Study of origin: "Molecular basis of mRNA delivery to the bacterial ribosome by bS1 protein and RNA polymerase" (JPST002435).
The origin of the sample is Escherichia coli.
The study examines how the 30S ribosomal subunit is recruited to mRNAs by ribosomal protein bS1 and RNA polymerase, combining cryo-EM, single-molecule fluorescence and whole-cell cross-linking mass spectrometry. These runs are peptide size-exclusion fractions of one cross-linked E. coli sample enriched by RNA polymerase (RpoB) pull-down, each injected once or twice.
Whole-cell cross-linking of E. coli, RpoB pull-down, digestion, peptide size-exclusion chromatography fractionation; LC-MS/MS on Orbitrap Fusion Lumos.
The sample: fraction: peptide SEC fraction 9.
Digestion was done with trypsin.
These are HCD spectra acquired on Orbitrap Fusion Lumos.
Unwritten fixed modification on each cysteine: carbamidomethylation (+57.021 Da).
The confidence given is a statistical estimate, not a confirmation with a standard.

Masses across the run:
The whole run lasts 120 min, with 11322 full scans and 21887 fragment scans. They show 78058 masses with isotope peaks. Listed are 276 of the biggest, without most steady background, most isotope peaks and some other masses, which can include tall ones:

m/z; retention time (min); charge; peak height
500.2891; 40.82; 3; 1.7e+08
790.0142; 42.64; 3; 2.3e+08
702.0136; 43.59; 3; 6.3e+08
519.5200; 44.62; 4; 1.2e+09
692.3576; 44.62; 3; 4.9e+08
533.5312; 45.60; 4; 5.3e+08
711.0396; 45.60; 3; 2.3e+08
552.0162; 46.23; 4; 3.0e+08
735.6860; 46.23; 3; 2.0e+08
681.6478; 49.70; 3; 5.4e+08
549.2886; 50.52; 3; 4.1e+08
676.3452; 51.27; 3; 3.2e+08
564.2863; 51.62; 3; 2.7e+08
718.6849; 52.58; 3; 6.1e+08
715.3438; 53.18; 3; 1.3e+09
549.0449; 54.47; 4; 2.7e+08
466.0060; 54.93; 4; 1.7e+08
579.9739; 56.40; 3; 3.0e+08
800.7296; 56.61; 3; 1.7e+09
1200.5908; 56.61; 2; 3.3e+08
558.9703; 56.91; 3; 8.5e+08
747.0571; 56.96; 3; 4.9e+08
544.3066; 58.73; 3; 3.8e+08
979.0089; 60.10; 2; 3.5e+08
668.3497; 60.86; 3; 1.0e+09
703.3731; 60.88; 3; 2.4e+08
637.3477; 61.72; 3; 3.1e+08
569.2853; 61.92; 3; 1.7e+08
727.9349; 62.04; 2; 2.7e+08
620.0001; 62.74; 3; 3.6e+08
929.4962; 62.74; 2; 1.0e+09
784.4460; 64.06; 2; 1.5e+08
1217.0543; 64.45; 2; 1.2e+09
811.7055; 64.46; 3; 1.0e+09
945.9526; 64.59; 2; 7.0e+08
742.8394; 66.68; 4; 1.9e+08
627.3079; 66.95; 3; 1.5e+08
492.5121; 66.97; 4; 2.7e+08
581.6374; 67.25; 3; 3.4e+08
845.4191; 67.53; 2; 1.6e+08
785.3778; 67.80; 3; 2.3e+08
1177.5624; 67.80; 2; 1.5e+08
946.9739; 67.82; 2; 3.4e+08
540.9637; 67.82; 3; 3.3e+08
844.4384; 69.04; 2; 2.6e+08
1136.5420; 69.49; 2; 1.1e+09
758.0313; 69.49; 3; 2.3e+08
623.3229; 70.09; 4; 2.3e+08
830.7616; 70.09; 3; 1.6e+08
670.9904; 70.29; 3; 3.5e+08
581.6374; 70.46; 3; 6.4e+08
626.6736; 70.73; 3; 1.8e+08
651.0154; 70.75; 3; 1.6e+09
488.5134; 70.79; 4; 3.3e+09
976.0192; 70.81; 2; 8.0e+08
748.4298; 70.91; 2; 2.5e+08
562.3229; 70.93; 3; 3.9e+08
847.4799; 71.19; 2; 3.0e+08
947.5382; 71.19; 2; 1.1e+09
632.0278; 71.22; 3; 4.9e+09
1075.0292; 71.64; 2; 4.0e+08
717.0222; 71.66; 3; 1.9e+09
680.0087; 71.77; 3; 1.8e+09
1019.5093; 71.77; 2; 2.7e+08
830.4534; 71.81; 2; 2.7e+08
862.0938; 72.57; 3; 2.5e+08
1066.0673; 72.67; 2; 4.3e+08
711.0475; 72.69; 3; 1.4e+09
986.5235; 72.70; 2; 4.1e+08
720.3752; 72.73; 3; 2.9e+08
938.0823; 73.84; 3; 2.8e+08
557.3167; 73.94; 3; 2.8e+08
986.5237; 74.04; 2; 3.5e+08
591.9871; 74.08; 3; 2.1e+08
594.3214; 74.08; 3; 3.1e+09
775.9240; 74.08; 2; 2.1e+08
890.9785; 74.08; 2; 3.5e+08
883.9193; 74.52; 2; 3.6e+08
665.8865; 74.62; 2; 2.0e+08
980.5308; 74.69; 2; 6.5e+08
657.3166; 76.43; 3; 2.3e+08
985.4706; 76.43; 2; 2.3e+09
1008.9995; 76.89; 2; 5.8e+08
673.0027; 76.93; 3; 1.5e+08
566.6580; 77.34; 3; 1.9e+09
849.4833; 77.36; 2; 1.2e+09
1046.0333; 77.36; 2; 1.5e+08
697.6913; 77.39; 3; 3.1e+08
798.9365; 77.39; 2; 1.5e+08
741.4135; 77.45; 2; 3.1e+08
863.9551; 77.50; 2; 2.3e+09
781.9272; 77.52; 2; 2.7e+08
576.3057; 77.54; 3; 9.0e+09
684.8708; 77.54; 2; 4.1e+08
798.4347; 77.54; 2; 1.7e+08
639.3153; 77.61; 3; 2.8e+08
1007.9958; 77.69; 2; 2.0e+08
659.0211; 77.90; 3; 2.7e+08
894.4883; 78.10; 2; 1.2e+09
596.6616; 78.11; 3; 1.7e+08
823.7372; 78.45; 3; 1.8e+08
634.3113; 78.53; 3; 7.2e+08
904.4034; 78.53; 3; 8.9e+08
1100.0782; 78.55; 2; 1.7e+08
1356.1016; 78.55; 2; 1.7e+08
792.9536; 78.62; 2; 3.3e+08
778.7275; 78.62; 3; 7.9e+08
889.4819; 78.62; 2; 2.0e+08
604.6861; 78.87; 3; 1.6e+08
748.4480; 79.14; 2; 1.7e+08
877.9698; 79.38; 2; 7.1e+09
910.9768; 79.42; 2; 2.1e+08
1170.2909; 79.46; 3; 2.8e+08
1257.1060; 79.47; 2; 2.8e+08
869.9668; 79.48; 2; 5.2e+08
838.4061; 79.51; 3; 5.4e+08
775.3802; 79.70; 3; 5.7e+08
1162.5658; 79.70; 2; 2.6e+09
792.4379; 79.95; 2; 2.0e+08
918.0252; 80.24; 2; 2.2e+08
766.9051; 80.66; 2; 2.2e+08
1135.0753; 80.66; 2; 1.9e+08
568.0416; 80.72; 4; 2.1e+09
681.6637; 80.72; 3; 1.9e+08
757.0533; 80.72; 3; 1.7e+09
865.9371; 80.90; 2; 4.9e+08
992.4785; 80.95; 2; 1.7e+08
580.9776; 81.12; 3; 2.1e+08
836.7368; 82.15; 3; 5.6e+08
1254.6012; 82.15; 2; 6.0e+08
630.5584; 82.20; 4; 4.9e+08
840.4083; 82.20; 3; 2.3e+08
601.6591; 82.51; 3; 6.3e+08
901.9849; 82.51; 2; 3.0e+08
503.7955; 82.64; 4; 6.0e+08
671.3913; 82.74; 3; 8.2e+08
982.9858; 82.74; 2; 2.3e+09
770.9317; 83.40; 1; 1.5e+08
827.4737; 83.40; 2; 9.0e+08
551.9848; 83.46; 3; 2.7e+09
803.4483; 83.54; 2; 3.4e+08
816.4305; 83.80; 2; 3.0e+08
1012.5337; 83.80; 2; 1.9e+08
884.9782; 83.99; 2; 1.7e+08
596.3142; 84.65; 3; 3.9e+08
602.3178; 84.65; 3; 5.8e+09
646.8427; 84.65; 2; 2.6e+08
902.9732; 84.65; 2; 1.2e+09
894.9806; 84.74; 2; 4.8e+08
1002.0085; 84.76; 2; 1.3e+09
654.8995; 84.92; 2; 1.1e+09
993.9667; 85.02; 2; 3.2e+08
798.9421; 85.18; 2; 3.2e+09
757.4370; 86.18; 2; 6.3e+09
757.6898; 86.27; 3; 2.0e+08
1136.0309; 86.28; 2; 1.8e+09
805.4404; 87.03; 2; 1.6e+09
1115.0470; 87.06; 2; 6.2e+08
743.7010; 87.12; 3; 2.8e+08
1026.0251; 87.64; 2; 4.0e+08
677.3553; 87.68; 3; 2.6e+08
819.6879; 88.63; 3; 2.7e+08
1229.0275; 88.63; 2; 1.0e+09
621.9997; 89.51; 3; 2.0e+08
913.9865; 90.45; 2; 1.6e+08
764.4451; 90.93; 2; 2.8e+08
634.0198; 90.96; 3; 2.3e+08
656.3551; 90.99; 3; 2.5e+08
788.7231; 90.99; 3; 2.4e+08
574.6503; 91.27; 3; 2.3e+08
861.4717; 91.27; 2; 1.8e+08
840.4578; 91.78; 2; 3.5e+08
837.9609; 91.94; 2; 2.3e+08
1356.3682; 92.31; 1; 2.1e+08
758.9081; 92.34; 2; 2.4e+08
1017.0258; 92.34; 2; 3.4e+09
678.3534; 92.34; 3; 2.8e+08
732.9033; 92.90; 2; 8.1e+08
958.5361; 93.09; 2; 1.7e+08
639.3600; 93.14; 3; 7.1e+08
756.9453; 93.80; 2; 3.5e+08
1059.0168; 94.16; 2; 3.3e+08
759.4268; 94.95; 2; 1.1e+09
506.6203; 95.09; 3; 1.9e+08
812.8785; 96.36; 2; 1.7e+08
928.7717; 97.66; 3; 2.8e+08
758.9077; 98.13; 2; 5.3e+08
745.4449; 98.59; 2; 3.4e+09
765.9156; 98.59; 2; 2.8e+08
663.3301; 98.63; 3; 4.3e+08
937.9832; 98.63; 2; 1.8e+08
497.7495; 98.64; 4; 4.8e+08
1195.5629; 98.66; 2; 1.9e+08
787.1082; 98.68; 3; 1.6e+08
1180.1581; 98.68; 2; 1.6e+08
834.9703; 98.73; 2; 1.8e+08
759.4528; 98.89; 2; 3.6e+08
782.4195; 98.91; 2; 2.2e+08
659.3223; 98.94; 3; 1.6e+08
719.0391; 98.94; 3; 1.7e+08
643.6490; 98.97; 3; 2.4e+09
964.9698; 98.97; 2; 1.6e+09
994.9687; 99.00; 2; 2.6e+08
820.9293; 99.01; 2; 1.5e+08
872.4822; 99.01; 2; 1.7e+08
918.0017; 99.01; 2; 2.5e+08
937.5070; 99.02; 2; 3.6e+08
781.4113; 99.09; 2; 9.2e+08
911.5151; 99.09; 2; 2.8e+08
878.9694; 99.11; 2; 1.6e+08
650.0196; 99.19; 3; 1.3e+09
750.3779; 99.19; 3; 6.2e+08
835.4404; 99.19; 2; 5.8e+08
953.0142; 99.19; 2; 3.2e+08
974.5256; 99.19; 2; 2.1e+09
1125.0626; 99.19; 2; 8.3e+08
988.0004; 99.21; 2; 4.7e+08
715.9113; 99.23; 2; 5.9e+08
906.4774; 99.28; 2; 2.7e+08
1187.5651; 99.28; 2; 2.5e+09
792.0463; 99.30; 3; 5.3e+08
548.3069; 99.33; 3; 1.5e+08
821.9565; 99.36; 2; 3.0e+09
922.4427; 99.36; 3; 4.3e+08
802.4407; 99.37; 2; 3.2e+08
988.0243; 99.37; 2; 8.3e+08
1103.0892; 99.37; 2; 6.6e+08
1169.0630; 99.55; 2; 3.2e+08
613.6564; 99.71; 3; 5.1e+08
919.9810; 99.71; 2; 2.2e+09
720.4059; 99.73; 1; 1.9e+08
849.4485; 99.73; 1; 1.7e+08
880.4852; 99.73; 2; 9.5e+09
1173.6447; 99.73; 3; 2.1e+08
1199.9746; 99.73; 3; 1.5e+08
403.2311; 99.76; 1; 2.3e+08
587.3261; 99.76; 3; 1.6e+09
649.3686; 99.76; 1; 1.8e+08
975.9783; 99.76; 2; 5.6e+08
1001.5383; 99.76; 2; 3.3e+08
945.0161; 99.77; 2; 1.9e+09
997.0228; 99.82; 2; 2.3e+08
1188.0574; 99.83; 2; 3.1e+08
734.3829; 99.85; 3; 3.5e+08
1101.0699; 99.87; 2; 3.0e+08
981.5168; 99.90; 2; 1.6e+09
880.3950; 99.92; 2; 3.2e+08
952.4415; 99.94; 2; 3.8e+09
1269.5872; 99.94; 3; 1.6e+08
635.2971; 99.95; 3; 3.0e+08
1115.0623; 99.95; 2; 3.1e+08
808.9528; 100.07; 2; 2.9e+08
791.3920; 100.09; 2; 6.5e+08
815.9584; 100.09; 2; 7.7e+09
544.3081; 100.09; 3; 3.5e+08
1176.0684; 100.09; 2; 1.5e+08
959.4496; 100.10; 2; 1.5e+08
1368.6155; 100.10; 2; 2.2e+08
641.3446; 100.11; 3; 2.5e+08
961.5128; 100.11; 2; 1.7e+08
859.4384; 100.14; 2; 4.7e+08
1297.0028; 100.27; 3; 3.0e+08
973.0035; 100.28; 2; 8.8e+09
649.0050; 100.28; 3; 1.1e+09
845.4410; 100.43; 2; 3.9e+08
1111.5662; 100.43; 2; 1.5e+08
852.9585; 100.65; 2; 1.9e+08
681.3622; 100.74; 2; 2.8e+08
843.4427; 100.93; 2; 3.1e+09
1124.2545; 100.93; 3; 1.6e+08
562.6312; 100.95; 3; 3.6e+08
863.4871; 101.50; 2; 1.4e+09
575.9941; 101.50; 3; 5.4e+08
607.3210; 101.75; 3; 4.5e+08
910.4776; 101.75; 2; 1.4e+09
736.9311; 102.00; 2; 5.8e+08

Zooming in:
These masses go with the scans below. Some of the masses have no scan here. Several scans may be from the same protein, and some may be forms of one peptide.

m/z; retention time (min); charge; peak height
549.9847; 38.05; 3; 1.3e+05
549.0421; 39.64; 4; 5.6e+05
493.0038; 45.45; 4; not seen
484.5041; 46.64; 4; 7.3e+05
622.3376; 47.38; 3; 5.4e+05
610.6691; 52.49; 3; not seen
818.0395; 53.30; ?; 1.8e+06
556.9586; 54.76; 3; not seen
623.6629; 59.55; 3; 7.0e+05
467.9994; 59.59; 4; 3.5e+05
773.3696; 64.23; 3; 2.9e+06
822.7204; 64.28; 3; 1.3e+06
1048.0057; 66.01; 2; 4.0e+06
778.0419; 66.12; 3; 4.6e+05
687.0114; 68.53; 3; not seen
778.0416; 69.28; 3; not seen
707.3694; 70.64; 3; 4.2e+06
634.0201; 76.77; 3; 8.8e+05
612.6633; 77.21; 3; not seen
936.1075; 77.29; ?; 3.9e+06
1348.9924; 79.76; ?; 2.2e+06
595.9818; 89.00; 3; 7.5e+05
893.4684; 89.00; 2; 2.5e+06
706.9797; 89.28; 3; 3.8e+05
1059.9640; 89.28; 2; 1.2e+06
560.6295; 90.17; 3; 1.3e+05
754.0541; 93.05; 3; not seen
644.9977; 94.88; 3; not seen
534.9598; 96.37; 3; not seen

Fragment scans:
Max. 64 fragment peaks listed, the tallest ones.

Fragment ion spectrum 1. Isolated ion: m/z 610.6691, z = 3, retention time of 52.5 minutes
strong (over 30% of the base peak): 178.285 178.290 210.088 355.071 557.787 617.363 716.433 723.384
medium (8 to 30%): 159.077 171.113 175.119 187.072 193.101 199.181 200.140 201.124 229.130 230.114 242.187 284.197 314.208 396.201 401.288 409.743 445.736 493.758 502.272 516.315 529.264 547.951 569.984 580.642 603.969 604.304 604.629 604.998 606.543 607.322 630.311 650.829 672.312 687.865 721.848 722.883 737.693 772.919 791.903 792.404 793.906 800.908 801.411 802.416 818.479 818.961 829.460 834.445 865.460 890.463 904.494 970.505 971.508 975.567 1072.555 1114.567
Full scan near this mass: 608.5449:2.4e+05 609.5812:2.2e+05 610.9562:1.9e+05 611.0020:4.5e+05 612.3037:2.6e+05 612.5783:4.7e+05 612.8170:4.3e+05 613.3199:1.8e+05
Likeliest peptide: LIGHHIADEQVTDILR - 99%
Protein: Phenylalanine--tRNA ligase beta subunit (pheT, P07395)
Peak identities:
175.12: y1
199.18: a2
284.20: b3
401.29: y3
493.76: b9^2+
516.32: y4
557.79: b10^2+
605.00: parent-NH3^3+
607.32: b11^2+
617.36: y5
716.43: y6
793.91: y14-NH3^2+
802.42: y14^2+
1114.57: b10

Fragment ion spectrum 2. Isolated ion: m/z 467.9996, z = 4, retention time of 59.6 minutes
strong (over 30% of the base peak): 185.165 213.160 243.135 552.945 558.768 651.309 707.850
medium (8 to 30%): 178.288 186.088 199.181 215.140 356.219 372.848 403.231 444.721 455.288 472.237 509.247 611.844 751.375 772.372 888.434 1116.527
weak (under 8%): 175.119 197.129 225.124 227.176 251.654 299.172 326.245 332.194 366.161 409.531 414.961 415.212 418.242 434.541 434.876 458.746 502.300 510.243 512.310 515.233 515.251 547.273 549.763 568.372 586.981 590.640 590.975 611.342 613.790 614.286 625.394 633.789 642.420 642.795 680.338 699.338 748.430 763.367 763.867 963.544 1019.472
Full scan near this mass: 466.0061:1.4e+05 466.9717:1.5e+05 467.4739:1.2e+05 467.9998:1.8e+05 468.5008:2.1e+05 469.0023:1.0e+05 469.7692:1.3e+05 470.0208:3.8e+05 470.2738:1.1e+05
Likeliest peptide: VLLELGQPMHAFDKDR - 99%
Protein: Phenylalanine--tRNA ligase beta subunit (pheT, P07395)
Peak identities:
175.12: y1
185.17: a2
186.09: GQ internal
199.18: LL-CO internal
213.16: b2
215.14: LE-CO internal
225.12: LE-H2O internal
227.18: LL internal
243.14: LE internal
299.17: LGQ internal
326.25: b3
356.22: LLE internal
366.16: PMH internal
372.85: y9^3+
414.96: y14^4+
415.21: y14^4+ iso1
418.24: y3
434.54: y11^3+
434.88: y11^3+ iso1
444.72: y7^2+
455.29: b4
472.24: y12^3+
510.24: y8^2+
515.25: y13^3+
549.76: y9-H2O^2+
552.95: y14^3+
558.77: y9^2+
568.37: b5
590.64: y15^3+
590.98: y15^3+ iso1
613.79: y10-H2O^2+
614.29: y10-NH3^2+
625.39: b6
642.80: y11-NH3^2+
651.31: y11^2+
680.34: y5
699.34: y12-NH3^2+
707.85: y12^2+
751.38: y6
763.37: y13-H2O^2+
763.87: y13-H2O^2+ iso1
772.37: y13^2+
888.43: y7
963.54: b9-H2O
1019.47: y8
1116.53: y9

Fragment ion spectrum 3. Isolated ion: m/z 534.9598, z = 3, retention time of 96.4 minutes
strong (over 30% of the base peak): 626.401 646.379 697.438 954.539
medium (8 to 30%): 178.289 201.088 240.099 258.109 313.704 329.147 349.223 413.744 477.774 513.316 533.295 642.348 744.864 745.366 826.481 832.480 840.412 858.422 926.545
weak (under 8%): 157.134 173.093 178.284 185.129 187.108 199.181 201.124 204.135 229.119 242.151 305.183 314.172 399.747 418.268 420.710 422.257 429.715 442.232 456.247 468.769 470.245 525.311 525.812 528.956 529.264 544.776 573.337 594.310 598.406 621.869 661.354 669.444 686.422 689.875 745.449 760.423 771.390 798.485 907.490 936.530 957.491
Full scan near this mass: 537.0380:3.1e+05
Likeliest peptide: DLKGDLESVLDLTGK - 99%
Protein: Phenylalanine--tRNA ligase beta subunit (pheT, P07395)
Peak identities:
187.11: y2-NH3
201.12: a2
204.14: y2
229.12: b2
305.18: y3
418.27: y4
420.71: b8-H2O^2+
429.72: b8^2+
470.25: b9-H2O^2+
528.96: parent-H2O^3+
529.26: b5
533.30: y5
642.35: b6
646.38: y6
745.45: y7
771.39: b7
832.48: y8
840.41: b8-H2O
858.42: b8
957.49: b9

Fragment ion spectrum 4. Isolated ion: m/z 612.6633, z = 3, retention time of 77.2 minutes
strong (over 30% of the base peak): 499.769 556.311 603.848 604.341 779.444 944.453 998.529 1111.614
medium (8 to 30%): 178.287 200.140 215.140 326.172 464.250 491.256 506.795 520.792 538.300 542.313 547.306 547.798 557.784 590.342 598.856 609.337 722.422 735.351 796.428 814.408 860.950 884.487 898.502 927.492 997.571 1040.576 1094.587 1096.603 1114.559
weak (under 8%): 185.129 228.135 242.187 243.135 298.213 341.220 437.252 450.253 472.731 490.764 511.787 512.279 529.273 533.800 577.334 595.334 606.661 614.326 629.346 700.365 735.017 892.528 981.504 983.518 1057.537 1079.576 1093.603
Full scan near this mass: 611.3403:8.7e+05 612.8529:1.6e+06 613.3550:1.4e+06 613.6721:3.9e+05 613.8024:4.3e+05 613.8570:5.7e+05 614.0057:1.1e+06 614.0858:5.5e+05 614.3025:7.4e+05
Likeliest peptide: RLIDMGEEIGLATVYR - 90%
Protein: Ferric uptake regulation protein (fur, P0A9B1)
Peak identities:
437.25: y3
472.73: b8^2+
529.27: b9^2+
538.30: y4
557.78: b10^2+
606.66: parent-H2O^3+
609.34: y5
614.33: b11^2+
629.35: b5
700.37: b13^2+
722.42: y6
779.44: y7
892.53: y8
944.45: b8
1057.54: b9
1114.56: b10

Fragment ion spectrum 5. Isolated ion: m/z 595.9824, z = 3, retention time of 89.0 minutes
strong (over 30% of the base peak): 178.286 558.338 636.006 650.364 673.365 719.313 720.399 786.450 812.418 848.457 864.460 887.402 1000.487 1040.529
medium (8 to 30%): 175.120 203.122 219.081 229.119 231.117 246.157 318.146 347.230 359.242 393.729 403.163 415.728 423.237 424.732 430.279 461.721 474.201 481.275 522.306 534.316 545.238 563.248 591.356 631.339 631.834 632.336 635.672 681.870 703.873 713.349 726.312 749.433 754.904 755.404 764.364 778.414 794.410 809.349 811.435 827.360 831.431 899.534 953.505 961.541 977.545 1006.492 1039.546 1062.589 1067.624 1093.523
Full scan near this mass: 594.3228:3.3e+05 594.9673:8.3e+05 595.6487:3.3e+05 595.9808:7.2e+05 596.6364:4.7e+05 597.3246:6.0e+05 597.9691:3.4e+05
Likeliest peptide: VMMIDEPAILDQAIAR - 99%
Protein: Sugar phosphatase YidA (yidA, P0A8Y5)
Peak identities:
175.12: y1
203.12: a2
231.12: b2
246.16: y2
359.24: y3
393.73: y7^2+
430.28: y4
534.32: y10^2+
558.34: y5
673.37: y6
719.31: b6
778.41: y14^2+
786.45: y7
887.40: b8
899.53: y8
1000.49: b9
1067.62: y10

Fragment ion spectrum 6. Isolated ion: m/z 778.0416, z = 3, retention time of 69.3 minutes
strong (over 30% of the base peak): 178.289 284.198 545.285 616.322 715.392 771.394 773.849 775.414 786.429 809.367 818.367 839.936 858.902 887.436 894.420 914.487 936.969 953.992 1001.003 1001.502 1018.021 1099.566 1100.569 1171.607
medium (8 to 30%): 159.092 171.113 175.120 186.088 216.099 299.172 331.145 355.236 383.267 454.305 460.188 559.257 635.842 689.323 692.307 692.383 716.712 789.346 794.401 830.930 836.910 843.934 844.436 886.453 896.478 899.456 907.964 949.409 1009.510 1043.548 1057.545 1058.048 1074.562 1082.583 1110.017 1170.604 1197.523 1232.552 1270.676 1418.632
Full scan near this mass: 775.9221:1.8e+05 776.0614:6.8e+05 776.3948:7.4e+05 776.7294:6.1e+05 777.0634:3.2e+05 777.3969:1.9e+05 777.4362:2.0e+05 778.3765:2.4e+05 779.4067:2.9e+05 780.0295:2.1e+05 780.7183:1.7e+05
Likeliest peptide: no confident match

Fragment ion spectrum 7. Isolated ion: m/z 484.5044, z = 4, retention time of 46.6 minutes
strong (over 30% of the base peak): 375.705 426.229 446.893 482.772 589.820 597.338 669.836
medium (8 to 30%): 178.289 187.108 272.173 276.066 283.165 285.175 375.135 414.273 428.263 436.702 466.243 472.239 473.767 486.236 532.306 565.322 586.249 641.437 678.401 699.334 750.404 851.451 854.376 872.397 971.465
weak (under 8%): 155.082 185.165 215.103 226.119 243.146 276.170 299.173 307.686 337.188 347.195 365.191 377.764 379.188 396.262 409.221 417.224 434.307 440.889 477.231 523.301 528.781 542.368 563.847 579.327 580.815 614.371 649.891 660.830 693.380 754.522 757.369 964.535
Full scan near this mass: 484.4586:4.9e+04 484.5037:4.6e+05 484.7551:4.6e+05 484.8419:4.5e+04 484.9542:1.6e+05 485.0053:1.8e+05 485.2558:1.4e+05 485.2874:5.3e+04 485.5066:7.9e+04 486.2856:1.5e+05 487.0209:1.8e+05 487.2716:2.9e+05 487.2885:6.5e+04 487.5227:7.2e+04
Likeliest peptide: GGKGPSICDVLTGGAHGVPR - 99%
Protein: 6-phospho-beta-glucosidase BglA (bglA, Q46829)
Peak identities:
155.08: GP internal
187.11: DV-CO internal
215.10: DV internal
226.12: b3-NH3
243.15: b3
272.17: y2
276.07: CD internal
283.17: y5^2+
299.17: b7^2+
347.20: y7^2+
375.14: CDV internal
375.71: y8^2+
379.19: b8^2+
417.22: y9-H2O^2+
426.23: y9^2+
428.26: y4
436.70: b9^2+
446.89: y13^3+
466.24: b6-H2O
473.77: y10-H2O^2+
477.23: b10-H2O^2+
482.77: y10^2+
486.24: b10^2+
523.30: y11-H2O^2+
532.31: y11^2+
565.32: y5
579.33: b7-H2O
580.82: y12-H2O^2+
589.82: y12^2+
597.34: b7
660.83: y13-H2O^2+
669.84: y13^2+
693.38: y7
750.40: y8
757.37: b8
851.45: y9
872.40: b9
964.54: y10
971.47: b10

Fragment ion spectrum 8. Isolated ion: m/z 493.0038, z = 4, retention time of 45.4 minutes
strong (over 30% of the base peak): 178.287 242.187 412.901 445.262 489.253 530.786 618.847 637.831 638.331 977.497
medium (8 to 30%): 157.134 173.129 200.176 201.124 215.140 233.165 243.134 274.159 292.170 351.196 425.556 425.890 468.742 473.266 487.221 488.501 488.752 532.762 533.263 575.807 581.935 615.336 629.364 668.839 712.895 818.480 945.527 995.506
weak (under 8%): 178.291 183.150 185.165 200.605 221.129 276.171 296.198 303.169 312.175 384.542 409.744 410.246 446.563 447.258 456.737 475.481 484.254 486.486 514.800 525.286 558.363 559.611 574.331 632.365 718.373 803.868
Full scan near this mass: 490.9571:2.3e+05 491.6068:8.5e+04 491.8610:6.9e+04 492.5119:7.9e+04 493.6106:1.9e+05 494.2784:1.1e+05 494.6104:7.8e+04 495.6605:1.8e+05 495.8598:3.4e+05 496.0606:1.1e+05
Likeliest peptide: FKEEVGETIHAMIHAEK - 90%
Protein: Xylose operon regulatory protein (xylR, P0ACI5)
Peak identities:
276.17: b2
468.74: y8^2+
484.25: y4
488.50: parent-H2O^4+
488.75: parent-NH3^4+
525.29: y9^2+
575.81: y10^2+
668.84: y12^2+
718.37: y13^2+

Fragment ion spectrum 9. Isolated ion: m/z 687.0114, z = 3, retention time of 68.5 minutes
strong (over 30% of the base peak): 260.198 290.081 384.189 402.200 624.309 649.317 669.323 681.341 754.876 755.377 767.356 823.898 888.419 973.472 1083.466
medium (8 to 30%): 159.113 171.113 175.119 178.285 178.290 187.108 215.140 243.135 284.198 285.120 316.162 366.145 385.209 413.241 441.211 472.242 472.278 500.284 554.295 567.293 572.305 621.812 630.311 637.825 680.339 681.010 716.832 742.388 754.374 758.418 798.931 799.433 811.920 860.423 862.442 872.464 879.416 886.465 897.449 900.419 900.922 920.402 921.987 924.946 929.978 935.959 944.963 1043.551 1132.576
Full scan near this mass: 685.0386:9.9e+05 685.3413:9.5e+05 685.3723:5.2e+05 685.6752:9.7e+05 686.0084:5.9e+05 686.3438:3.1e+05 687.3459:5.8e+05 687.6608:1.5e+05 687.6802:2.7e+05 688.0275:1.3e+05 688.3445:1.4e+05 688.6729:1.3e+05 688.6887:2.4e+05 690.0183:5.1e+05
Likeliest peptide: LGIELTNCYEHSGLPDIK - 90%
Protein: HTH-type transcriptional regulator EbgR (ebgR, P06846)
Peak identities:
171.11: b2
260.20: y2
284.20: b3
413.24: b4
472.28: y4
630.31: y16^3+
649.32: y17^3+
681.01: parent-H2O^3+
681.34: parent-NH3^3+
716.83: y12^2+
767.36: y13^2+
823.90: y14^2+
879.42: y15-H2O^2+
888.42: y15^2+
900.42: b16^2+
900.92: b16^2+ iso1
935.96: y16-H2O^2+
944.96: y16^2+
973.47: y17^2+

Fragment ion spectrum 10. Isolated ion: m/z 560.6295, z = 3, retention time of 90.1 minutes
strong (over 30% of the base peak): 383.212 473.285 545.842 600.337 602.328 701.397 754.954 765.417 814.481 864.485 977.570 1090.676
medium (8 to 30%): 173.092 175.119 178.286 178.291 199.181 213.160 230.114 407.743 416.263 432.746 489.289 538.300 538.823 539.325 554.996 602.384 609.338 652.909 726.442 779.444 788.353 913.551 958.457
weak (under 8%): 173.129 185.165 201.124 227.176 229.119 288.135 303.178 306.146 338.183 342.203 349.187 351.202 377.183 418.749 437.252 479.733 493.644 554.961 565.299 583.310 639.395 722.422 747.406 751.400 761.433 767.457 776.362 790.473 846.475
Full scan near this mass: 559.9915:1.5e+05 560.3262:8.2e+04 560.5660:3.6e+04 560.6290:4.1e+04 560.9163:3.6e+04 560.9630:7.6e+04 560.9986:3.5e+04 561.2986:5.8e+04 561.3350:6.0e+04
Against scan 4, this peptide measures about 156.10 Da lighter. The peaks in common include scan 4's y3, y4, y5, y6 and y7. Moved by the same mass: scan 4's b8 to 788.35 (b7 here), b10 to 958.46 (b9 here).
Likeliest peptide: LIDMGEEIGLATVYR - 90%
Protein: Ferric uptake regulation protein (fur, P0A9B1)
Peak identities:
175.12: y1
199.18: a2
227.18: b2
338.18: y2
342.20: b3
437.25: y3
538.30: y4
609.34: y5
722.42: y6
761.43: y7-H2O
779.44: y7
788.35: b7
958.46: b9

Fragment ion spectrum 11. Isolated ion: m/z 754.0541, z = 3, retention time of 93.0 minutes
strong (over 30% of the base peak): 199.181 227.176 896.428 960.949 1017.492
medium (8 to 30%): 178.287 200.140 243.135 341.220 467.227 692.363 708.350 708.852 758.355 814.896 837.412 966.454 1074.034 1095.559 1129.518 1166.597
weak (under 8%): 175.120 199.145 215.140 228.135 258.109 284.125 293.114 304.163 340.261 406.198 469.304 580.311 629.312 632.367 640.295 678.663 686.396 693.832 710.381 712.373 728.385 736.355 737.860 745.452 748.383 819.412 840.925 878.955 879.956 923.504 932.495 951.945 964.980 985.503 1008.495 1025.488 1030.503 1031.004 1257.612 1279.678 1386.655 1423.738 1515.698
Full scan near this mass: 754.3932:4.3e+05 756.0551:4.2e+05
Likeliest peptide: LLLEYLEEKYEEQLYER - 75%
Peak identities:
175.12: y1
199.18: a2
215.14: LE-CO internal
227.18: b2
243.14: LE internal
258.11: EQ internal
293.11: EY internal
304.16: y2
340.26: b3
406.20: LEY internal
467.23: y3
469.30: b4
580.31: y4
629.31: y9^2+
632.37: b5
678.66: y15^3+
693.83: y10^2+
712.37: b11^2+
745.45: b6
748.38: parent-NH3^3+
758.36: y11^2+
814.90: y12^2+
837.41: y6
840.93: b13^2+
896.43: y13^2+
951.95: y14-H2O^2+
960.95: y14^2+
966.45: y7
1008.50: y15-H2O^2+
1017.49: y15^2+
1074.03: y16^2+
1129.52: y8
1257.61: y9
1386.66: y10
1423.74: b11
1515.70: y11

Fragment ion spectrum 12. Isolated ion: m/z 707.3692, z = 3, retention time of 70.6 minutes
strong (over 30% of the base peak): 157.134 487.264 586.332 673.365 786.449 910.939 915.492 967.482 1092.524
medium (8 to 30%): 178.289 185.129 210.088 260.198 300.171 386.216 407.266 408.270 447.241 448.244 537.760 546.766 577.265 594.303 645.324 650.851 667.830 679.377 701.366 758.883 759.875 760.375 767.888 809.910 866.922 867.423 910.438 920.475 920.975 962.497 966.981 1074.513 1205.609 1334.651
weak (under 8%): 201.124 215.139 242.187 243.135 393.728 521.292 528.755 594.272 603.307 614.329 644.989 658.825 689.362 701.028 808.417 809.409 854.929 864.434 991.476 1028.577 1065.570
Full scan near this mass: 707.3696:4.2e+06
Likeliest peptide: EYLKLDDNTIEISVTPNR - 90%
Protein: Phenylalanine--tRNA ligase beta subunit (pheT, P07395)
Peak identities:
201.12: IS internal
215.14: TI internal
242.19: LK internal
243.14: IE internal
386.22: y3
393.73: y7^2+
487.26: y4
537.76: b9-H2O^2+
546.77: b9^2+
586.33: y5
594.30: b10-H2O^2+
603.31: b10^2+
658.83: b11-H2O^2+
667.83: b11^2+
673.37: y6
701.37: parent-H2O^3+
758.88: b13-H2O^2+
767.89: b13^2+
786.45: y7
808.42: b14-H2O^2+
915.49: y8
991.48: b8
1028.58: y9
1074.51: b9-H2O
1092.52: b9
1205.61: b10
1334.65: b11

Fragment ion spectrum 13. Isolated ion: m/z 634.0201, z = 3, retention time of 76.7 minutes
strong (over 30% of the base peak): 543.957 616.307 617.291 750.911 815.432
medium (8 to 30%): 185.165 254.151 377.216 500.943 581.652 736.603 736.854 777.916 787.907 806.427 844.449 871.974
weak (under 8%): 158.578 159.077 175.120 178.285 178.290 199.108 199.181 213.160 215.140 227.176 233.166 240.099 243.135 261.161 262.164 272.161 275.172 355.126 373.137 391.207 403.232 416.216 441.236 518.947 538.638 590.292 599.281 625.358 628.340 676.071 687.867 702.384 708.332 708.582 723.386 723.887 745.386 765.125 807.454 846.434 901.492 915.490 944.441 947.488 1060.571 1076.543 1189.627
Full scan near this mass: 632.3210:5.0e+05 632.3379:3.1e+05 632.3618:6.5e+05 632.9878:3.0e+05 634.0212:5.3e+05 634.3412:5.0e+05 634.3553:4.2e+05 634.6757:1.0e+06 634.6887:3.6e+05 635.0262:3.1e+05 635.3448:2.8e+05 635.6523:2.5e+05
Likeliest peptide: VLLEAADKLTTDAEALAR - 90%
Protein: HTH-type transcriptional regulator YhaJ (yhaJ, P67661)
Peak identities:
175.12: y1
185.17: a2
213.16: b2
628.34: parent-NH3^3+
687.87: y13^2+
723.39: y14^2+
723.89: y14^2+ iso1
745.39: y7
787.91: y15^2+
844.45: y16^2+
846.43: y8
947.49: y9
1060.57: y10

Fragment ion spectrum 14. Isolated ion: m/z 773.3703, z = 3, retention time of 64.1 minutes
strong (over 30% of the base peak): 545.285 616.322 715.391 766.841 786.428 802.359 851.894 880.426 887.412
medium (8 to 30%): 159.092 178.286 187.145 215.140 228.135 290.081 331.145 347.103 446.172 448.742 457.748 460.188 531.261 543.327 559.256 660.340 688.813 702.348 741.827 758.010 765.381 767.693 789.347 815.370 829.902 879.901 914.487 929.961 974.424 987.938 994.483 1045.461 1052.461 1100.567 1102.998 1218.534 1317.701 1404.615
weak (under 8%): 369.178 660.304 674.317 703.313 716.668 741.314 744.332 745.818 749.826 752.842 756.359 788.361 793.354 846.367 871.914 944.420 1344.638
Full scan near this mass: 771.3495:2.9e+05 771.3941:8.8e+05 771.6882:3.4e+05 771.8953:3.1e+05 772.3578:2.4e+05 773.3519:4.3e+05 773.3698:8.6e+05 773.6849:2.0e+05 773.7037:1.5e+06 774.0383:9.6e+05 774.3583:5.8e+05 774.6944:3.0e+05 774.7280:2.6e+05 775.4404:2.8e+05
Likeliest peptide: LGCEVTEGKDEWQAVAPSWR - 99%
Protein: Phenylalanine--tRNA ligase beta subunit (pheT, P07395)
Peak identities:
159.09: immonium W
290.08: CE internal
331.15: b3
347.10: GCE internal
446.17: GCEV internal
448.74: y8-H2O^2+
457.75: y8^2+
460.19: b4
531.26: a5
545.29: y4
559.26: b5
616.32: y5
660.30: b6
715.39: y6
716.67: y18^3+
765.38: y13^2+
766.84: b13^2+
767.69: parent-NH3^3+
786.43: y7
789.35: b7
793.35: b14-H2O^2+
802.36: b14^2+
829.90: y14^2+
846.37: b8
851.89: b15^2+
871.91: y15-NH3^2+
880.43: y15^2+
887.41: b16^2+
914.49: y8
929.96: y16^2+
994.48: y17^2+
1100.57: y9
1218.53: b11
1344.64: y11
1404.62: b12

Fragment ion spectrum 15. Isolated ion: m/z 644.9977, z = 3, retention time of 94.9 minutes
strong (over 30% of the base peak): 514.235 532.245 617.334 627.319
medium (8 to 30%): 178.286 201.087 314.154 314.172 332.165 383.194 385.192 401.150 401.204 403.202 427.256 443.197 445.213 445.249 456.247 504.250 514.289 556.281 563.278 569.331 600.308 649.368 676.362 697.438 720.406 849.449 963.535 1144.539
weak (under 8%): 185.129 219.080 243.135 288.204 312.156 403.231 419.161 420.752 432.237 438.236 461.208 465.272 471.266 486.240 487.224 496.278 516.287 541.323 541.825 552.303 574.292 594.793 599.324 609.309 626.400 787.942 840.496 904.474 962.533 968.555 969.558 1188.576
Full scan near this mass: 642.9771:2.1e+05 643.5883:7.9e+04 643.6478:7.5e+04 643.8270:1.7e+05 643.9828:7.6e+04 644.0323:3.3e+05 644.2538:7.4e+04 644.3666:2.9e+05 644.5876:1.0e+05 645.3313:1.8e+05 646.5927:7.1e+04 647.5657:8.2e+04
Likeliest peptide: VVSPESTSEIDIIMAWR - 90%
Protein: HTH-type transcriptional regulator YhaJ (yhaJ, P67661)
Peak identities:
432.24: y3
563.28: y4
676.36: y5
904.47: y7
1144.54: b11

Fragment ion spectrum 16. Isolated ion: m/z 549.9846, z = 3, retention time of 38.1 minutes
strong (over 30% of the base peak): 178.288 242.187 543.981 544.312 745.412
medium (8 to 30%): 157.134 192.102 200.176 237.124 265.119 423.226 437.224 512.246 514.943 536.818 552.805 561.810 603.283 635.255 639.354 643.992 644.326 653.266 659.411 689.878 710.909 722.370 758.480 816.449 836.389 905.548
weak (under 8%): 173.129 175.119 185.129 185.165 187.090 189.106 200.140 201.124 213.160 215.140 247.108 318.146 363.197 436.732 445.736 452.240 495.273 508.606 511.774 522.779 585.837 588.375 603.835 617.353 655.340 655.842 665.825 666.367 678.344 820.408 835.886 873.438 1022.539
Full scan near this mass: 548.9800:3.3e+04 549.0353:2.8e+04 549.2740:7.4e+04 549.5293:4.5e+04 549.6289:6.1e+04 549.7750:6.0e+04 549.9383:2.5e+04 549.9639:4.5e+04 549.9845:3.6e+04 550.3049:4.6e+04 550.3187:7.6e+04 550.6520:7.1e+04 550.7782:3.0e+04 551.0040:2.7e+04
Likeliest peptide: QVLHHQFVASALAVK - 99%
Protein: 6-phospho-beta-glucosidase BglA (bglA, Q46829)
Peak identities:
200.14: a2
363.20: b6-H2O^2+
436.73: b7-H2O^2+
437.22: b7-NH3^2+
445.74: b7^2+
495.27: b8^2+
543.98: parent-H2O^3+
544.31: parent-NH3^3+
585.84: y11^2+
588.38: y6
659.41: y7
666.37: b12^2+
710.91: y13^2+
758.48: y8
873.44: b7-NH3
905.55: y9

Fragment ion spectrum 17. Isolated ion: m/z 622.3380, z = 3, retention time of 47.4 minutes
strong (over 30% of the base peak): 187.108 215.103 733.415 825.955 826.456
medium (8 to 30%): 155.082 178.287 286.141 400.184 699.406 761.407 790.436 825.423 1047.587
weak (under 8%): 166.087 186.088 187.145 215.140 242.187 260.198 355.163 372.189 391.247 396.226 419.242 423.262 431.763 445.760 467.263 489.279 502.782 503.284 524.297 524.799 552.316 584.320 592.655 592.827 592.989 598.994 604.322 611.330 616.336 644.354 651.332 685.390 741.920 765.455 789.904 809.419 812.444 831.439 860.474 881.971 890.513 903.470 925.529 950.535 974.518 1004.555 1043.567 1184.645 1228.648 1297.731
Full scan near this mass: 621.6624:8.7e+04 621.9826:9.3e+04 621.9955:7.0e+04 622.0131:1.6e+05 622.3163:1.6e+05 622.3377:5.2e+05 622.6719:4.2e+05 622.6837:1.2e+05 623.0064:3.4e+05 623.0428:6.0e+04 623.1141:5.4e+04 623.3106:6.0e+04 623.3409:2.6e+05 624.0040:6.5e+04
Likeliest peptide: AE(me)ANPALHPGQSAAIYLK - 90%
Protein: Phenylalanine--tRNA ligase beta subunit (pheT, P07395)
Peak identities:
155.08: PG internal
186.09: AN internal
187.11: a2
215.10: b2
242.19: y2-H2O
260.20: y2
286.14: b3
372.19: a4
396.23: NPAL internal
400.18: b4
419.24: PALH internal
423.26: y3
524.30: y10^2+
524.80: y10^2+ iso1
584.32: y11-NH3^2+
592.83: y11^2+
616.34: parent-H2O^3+
733.42: y14^2+
765.46: y7
790.44: y15^2+
825.96: y16^2+
826.46: y16^2+ iso1
950.54: y9
1047.59: y10
1184.65: y11
1297.73: y12

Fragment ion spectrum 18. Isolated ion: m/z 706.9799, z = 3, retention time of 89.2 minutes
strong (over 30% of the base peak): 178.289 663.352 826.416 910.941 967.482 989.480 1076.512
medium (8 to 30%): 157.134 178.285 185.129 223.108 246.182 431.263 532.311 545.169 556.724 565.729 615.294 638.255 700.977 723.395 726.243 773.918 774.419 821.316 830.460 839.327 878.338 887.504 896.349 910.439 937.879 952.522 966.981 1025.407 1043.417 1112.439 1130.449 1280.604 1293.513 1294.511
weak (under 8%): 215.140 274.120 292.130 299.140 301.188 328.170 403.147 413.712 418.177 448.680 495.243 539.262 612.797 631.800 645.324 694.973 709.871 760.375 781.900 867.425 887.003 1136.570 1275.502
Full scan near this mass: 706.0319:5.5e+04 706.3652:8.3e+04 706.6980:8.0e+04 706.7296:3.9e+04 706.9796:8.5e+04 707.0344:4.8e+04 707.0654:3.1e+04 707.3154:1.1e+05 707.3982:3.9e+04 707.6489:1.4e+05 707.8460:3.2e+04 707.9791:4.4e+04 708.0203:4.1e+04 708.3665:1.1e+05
Likeliest peptide: EGTCDYLGFSYYMTNAVK - 99%
Protein: 6-phospho-beta-glucosidase BglA (bglA, Q46829)
Peak identities:
246.18: y2
274.12: GFS-H2O internal
292.13: GFS internal
413.71: y7^2+
418.18: MTNA internal
431.26: y4
495.24: y8^2+
532.31: y5
545.17: b5-H2O
631.80: y11-H2O^2+
663.35: y6
700.98: parent-H2O^3+
726.24: b6
821.32: b7-H2O
826.42: y7
839.33: b7
878.34: b8-H2O
896.35: b8
989.48: y8
1025.41: b9-H2O
1043.42: b9
1076.51: y9
1112.44: b10-H2O
1130.45: b10
1275.50: b11-H2O
1280.60: y11
1293.51: b11
1294.51: b11 iso1

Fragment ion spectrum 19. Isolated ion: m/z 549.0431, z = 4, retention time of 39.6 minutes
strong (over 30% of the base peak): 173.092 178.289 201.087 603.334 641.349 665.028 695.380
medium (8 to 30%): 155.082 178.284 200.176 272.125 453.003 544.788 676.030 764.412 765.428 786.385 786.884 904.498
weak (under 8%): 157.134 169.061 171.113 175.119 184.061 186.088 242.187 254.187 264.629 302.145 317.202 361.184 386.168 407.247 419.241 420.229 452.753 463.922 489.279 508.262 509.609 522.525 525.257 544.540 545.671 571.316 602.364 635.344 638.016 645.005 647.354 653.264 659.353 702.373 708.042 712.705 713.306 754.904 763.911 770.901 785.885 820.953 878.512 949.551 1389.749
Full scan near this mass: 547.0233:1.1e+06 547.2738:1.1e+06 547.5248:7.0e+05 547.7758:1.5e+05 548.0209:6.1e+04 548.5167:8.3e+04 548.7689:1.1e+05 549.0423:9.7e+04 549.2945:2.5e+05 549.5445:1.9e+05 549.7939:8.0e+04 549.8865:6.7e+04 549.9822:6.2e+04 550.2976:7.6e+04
Likeliest peptide: AEANPALHPGQSAAIYLKGER - 99%
Protein: Phenylalanine--tRNA ligase beta subunit (pheT, P07395)
Peak identities:
155.08: PG internal
173.09: a2
175.12: y1
186.09: AN internal
201.09: b2
242.19: LK internal
272.13: b3
361.18: y3
386.17: b4
419.24: PALH internal
463.92: y13^3+
489.28: y4
509.61: y14^3+
544.54: parent-H2O^4+
544.79: parent-NH3^4+
602.36: y5
603.33: y17^3+
641.35: y18^3+
665.03: y19^3+
695.38: y13^2+
708.04: y20^3+
754.90: y14-H2O^2+
763.91: y14^2+
764.41: y14^2+ iso1
765.43: y6
786.39: b8-H2O
878.51: y7
904.50: y17^2+
949.55: y8
1389.75: y13

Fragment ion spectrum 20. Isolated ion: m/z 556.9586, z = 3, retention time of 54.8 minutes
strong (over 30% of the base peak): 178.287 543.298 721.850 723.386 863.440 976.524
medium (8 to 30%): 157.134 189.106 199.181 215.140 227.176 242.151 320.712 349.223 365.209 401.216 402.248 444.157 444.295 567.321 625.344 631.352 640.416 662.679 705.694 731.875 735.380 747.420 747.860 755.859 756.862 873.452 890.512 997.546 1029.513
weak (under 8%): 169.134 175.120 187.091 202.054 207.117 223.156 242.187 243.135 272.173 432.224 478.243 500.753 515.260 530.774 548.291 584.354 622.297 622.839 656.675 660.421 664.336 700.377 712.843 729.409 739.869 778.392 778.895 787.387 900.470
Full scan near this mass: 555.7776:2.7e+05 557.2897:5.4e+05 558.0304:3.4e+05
Likeliest peptide: LLDSDGATSAILEAHR - 90%
Protein: Multiphosphoryl transfer protein 2 (ptsA, P32670)
Peak identities:
175.12: y1
199.18: a2
227.18: b2
625.34: y5
664.34: y13^2+
712.84: y14-H2O^2+
721.85: y14^2+
778.39: y15^2+
778.90: y15^2+ iso1
997.55: y9
Likely also present: ILKSDDDLEPVVIGR (3+), giving y4 444.30, y6 640.42, b7 787.39, b8 900.47, b9 1029.51

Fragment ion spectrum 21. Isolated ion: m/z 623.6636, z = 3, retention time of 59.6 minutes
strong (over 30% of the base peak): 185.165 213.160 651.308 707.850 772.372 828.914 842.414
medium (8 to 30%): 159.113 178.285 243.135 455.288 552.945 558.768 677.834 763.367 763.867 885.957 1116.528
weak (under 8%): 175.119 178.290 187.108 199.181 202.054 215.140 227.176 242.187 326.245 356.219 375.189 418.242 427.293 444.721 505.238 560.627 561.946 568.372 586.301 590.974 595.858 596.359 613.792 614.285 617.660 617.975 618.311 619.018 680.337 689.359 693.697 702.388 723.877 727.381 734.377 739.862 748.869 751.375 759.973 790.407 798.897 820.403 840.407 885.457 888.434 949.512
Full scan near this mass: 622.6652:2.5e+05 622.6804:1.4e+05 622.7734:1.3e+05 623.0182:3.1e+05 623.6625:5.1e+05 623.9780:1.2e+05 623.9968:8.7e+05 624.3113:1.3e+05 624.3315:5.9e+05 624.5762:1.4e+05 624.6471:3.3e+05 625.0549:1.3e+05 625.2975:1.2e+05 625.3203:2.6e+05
Same neutral mass as scan 2, at another charge and at about the same time. Shared peaks include scan 2's y7, y7^2+, y9, y9^2+, y11^2+, y12^2+, y13^2+ and y14^3+.
Likeliest peptide: VLLELGQPMHAFDKDR - 99%
Protein: Phenylalanine--tRNA ligase beta subunit (pheT, P07395)
Peak identities:
175.12: y1
185.17: a2
199.18: LL-CO internal
213.16: b2
215.14: LE-CO internal
227.18: LL internal
243.14: LE internal
326.25: b3
356.22: LLE internal
418.24: y3
427.29: a4
444.72: y7^2+
455.29: b4
552.95: y14^3+
558.77: y9^2+
568.37: b5
613.79: y10-H2O^2+
614.29: y10-NH3^2+
617.66: parent-H2O^3+
651.31: y11^2+
680.34: y5
707.85: y12^2+
751.38: y6
763.37: y13-H2O^2+
763.87: y13-H2O^2+ iso1
772.37: y13^2+
820.40: y14-NH3^2+
828.91: y14^2+
885.46: y15^2+
885.96: y15^2+ iso1
888.43: y7
1116.53: y9

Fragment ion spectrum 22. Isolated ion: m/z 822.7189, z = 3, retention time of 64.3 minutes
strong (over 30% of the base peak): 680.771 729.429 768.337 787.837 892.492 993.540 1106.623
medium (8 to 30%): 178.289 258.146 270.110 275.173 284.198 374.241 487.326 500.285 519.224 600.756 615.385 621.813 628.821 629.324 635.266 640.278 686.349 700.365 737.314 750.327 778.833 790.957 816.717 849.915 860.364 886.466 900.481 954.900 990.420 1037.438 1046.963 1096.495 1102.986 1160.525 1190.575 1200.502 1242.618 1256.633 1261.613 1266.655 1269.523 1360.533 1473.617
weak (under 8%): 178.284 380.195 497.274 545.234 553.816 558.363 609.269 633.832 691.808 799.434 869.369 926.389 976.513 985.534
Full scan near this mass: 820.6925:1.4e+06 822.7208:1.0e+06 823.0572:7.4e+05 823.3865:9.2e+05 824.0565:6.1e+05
Likeliest peptide: ELHMEQPGDYCITYNGALVQK - 98%
Protein: Sugar phosphatase YidA (yidA, P0A8Y5)
Peak identities:
258.15: y2-NH3
270.11: PGD internal
275.17: y2
284.20: ALV internal
374.24: y3
380.20: b3
487.33: y4
497.27: y9^2+
519.22: b9^2+
553.82: y10^2+
558.36: y5
600.76: b10^2+
615.39: y6
633.83: y11^2+
640.28: b5
680.77: b11^2+
729.43: y7
737.31: b12^2+
750.33: b6-H2O
768.34: b6
778.83: b13-H2O^2+
787.84: b13^2+
816.72: parent-H2O^3+
849.92: y15^2+
860.36: b14-H2O^2+
869.37: b14^2+
892.49: y8
926.39: b15^2+
954.90: b16^2+
976.51: y9-NH3
990.42: b17^2+
993.54: y9
1037.44: b9
1046.96: b18^2+
1096.50: b19^2+
1106.62: y10
1160.53: b20^2+
1200.50: b10
1266.66: y11
1360.53: b11
1473.62: b12

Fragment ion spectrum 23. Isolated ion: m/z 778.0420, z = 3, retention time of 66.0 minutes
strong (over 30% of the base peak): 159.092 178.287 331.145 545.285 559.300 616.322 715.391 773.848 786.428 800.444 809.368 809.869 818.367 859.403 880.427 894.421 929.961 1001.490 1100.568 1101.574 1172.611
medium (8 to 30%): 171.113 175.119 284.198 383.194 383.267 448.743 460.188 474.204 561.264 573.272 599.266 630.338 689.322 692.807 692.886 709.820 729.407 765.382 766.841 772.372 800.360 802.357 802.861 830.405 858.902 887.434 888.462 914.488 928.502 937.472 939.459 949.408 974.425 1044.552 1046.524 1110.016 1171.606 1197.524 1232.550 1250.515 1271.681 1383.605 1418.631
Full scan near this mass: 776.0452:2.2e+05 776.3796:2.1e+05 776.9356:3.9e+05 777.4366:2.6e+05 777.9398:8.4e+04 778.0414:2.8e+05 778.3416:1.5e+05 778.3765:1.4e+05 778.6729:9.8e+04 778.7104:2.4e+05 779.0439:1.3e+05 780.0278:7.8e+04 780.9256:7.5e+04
Relative to scan 14, the neutral mass is about 14.02 Da heavier. The peaks in common include scan 14's y5, y6, y7, y8, y9, y13^2+, y15^2+ and y16^2+. Shifted by that mass, divided by the ion's charge: scan 14's b4 to 474.20, b5 to 573.27, b11 to 1232.55, b12 to 1418.63, b13^2+ to 773.85.
Likeliest peptide: LGCE(me)VTEGKDEWQAVAPSWR - 90%
Protein: Phenylalanine--tRNA ligase beta subunit (pheT, P07395)
Peak identities:
159.09: immonium W
171.11: b2
175.12: y1
331.15: b3
448.74: y8-H2O^2+
460.19: GCE(me)V internal
474.20: b4
545.29: y4
573.27: b5
616.32: y5
709.82: b12^2+
715.39: y6
765.38: y13^2+
772.37: parent-NH3^3+
773.85: b13^2+
786.43: y7
800.36: b14-H2O^2+
809.37: b14^2+
809.87: b14^2+ iso1
858.90: b15^2+
859.40: b15^2+ iso1
880.43: y15^2+
894.42: b16^2+
914.49: y8
929.96: y16^2+
1001.49: y17^2+
1100.57: y9
1110.02: y19^2+
1232.55: b11
1418.63: b12

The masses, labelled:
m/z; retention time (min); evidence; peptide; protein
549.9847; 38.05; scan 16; QVLHHQFVASALAVK; bglA
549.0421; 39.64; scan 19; AEANPALHPGQSAAIYLKGER; pheT
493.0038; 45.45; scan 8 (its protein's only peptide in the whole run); FKEEVGETIHAMIHAEK; xylR (rests on one peptide)
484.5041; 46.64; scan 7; GGKGPSICDVLTGGAHGVPR; bglA
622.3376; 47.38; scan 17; AE(me)ANPALHPGQSAAIYLK; pheT
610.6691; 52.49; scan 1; LIGHHIADEQVTDILR; pheT
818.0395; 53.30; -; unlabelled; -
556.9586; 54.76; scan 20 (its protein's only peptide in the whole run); LLDSDGATSAILEAHR; ptsA (rests on one peptide)
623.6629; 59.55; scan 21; VLLELGQPMHAFDKDR; pheT
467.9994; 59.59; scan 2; VLLELGQPMHAFDKDR; pheT
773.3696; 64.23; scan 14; LGCEVTEGKDEWQAVAPSWR; pheT
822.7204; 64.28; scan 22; ELHMEQPGDYCITYNGALVQK; yidA
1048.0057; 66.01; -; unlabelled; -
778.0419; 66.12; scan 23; LGCE(me)VTEGKDEWQAVAPSWR; pheT
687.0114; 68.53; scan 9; LGIELTNCYEHSGLPDIK; ebgR
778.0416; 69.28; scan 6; unlabelled; -
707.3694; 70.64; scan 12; EYLKLDDNTIEISVTPNR; pheT
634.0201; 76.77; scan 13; VLLEAADKLTTDAEALAR; yhaJ
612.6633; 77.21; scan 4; RLIDMGEEIGLATVYR; fur
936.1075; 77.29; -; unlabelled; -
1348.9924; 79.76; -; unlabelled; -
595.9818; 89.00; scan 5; VMMIDEPAILDQAIAR; yidA
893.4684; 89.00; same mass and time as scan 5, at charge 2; VMMIDEPAILDQAIAR; yidA
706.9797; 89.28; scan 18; EGTCDYLGFSYYMTNAVK; bglA
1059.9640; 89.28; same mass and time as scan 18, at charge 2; EGTCDYLGFSYYMTNAVK; bglA
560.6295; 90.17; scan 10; LIDMGEEIGLATVYR; fur
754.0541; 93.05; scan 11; LLLEYLEEKYEEQLYER (uncertain); -
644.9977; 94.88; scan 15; VVSPESTSEIDIIMAWR; yhaJ
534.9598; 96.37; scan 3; DLKGDLESVLDLTGK; pheT

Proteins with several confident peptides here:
- Scans 1, 2, 3, 12, 14, 17, 19, 21 and 23: 7 peptides of Phenylalanine--tRNA ligase beta subunit (pheT, P07395). These scans cover residues 149-166, 256-271, 416-431, 433-452, 616-630 and 638-658 of its 795 residues.
- Scans 4 and 10: 2 peptides of Ferric uptake regulation protein (fur, P0A9B1). These scans cover residues 42-57 of its 148 residues.
- Scans 5 and 22: 2 peptides of Sugar phosphatase YidA (yidA, P0A8Y5). These scans cover residues 56-76 and 154-169 of its 270 residues.
- Scans 7, 16 and 18: 3 peptides of 6-phospho-beta-glucosidase BglA (bglA, Q46829). These scans cover residues 30-49, 213-227 and 306-323 of its 479 residues.
- Scans 13 and 15: 2 peptides of HTH-type transcriptional regulator YhaJ (yhaJ, P67661). These scans cover residues 76-93 and 260-276 of its 298 residues.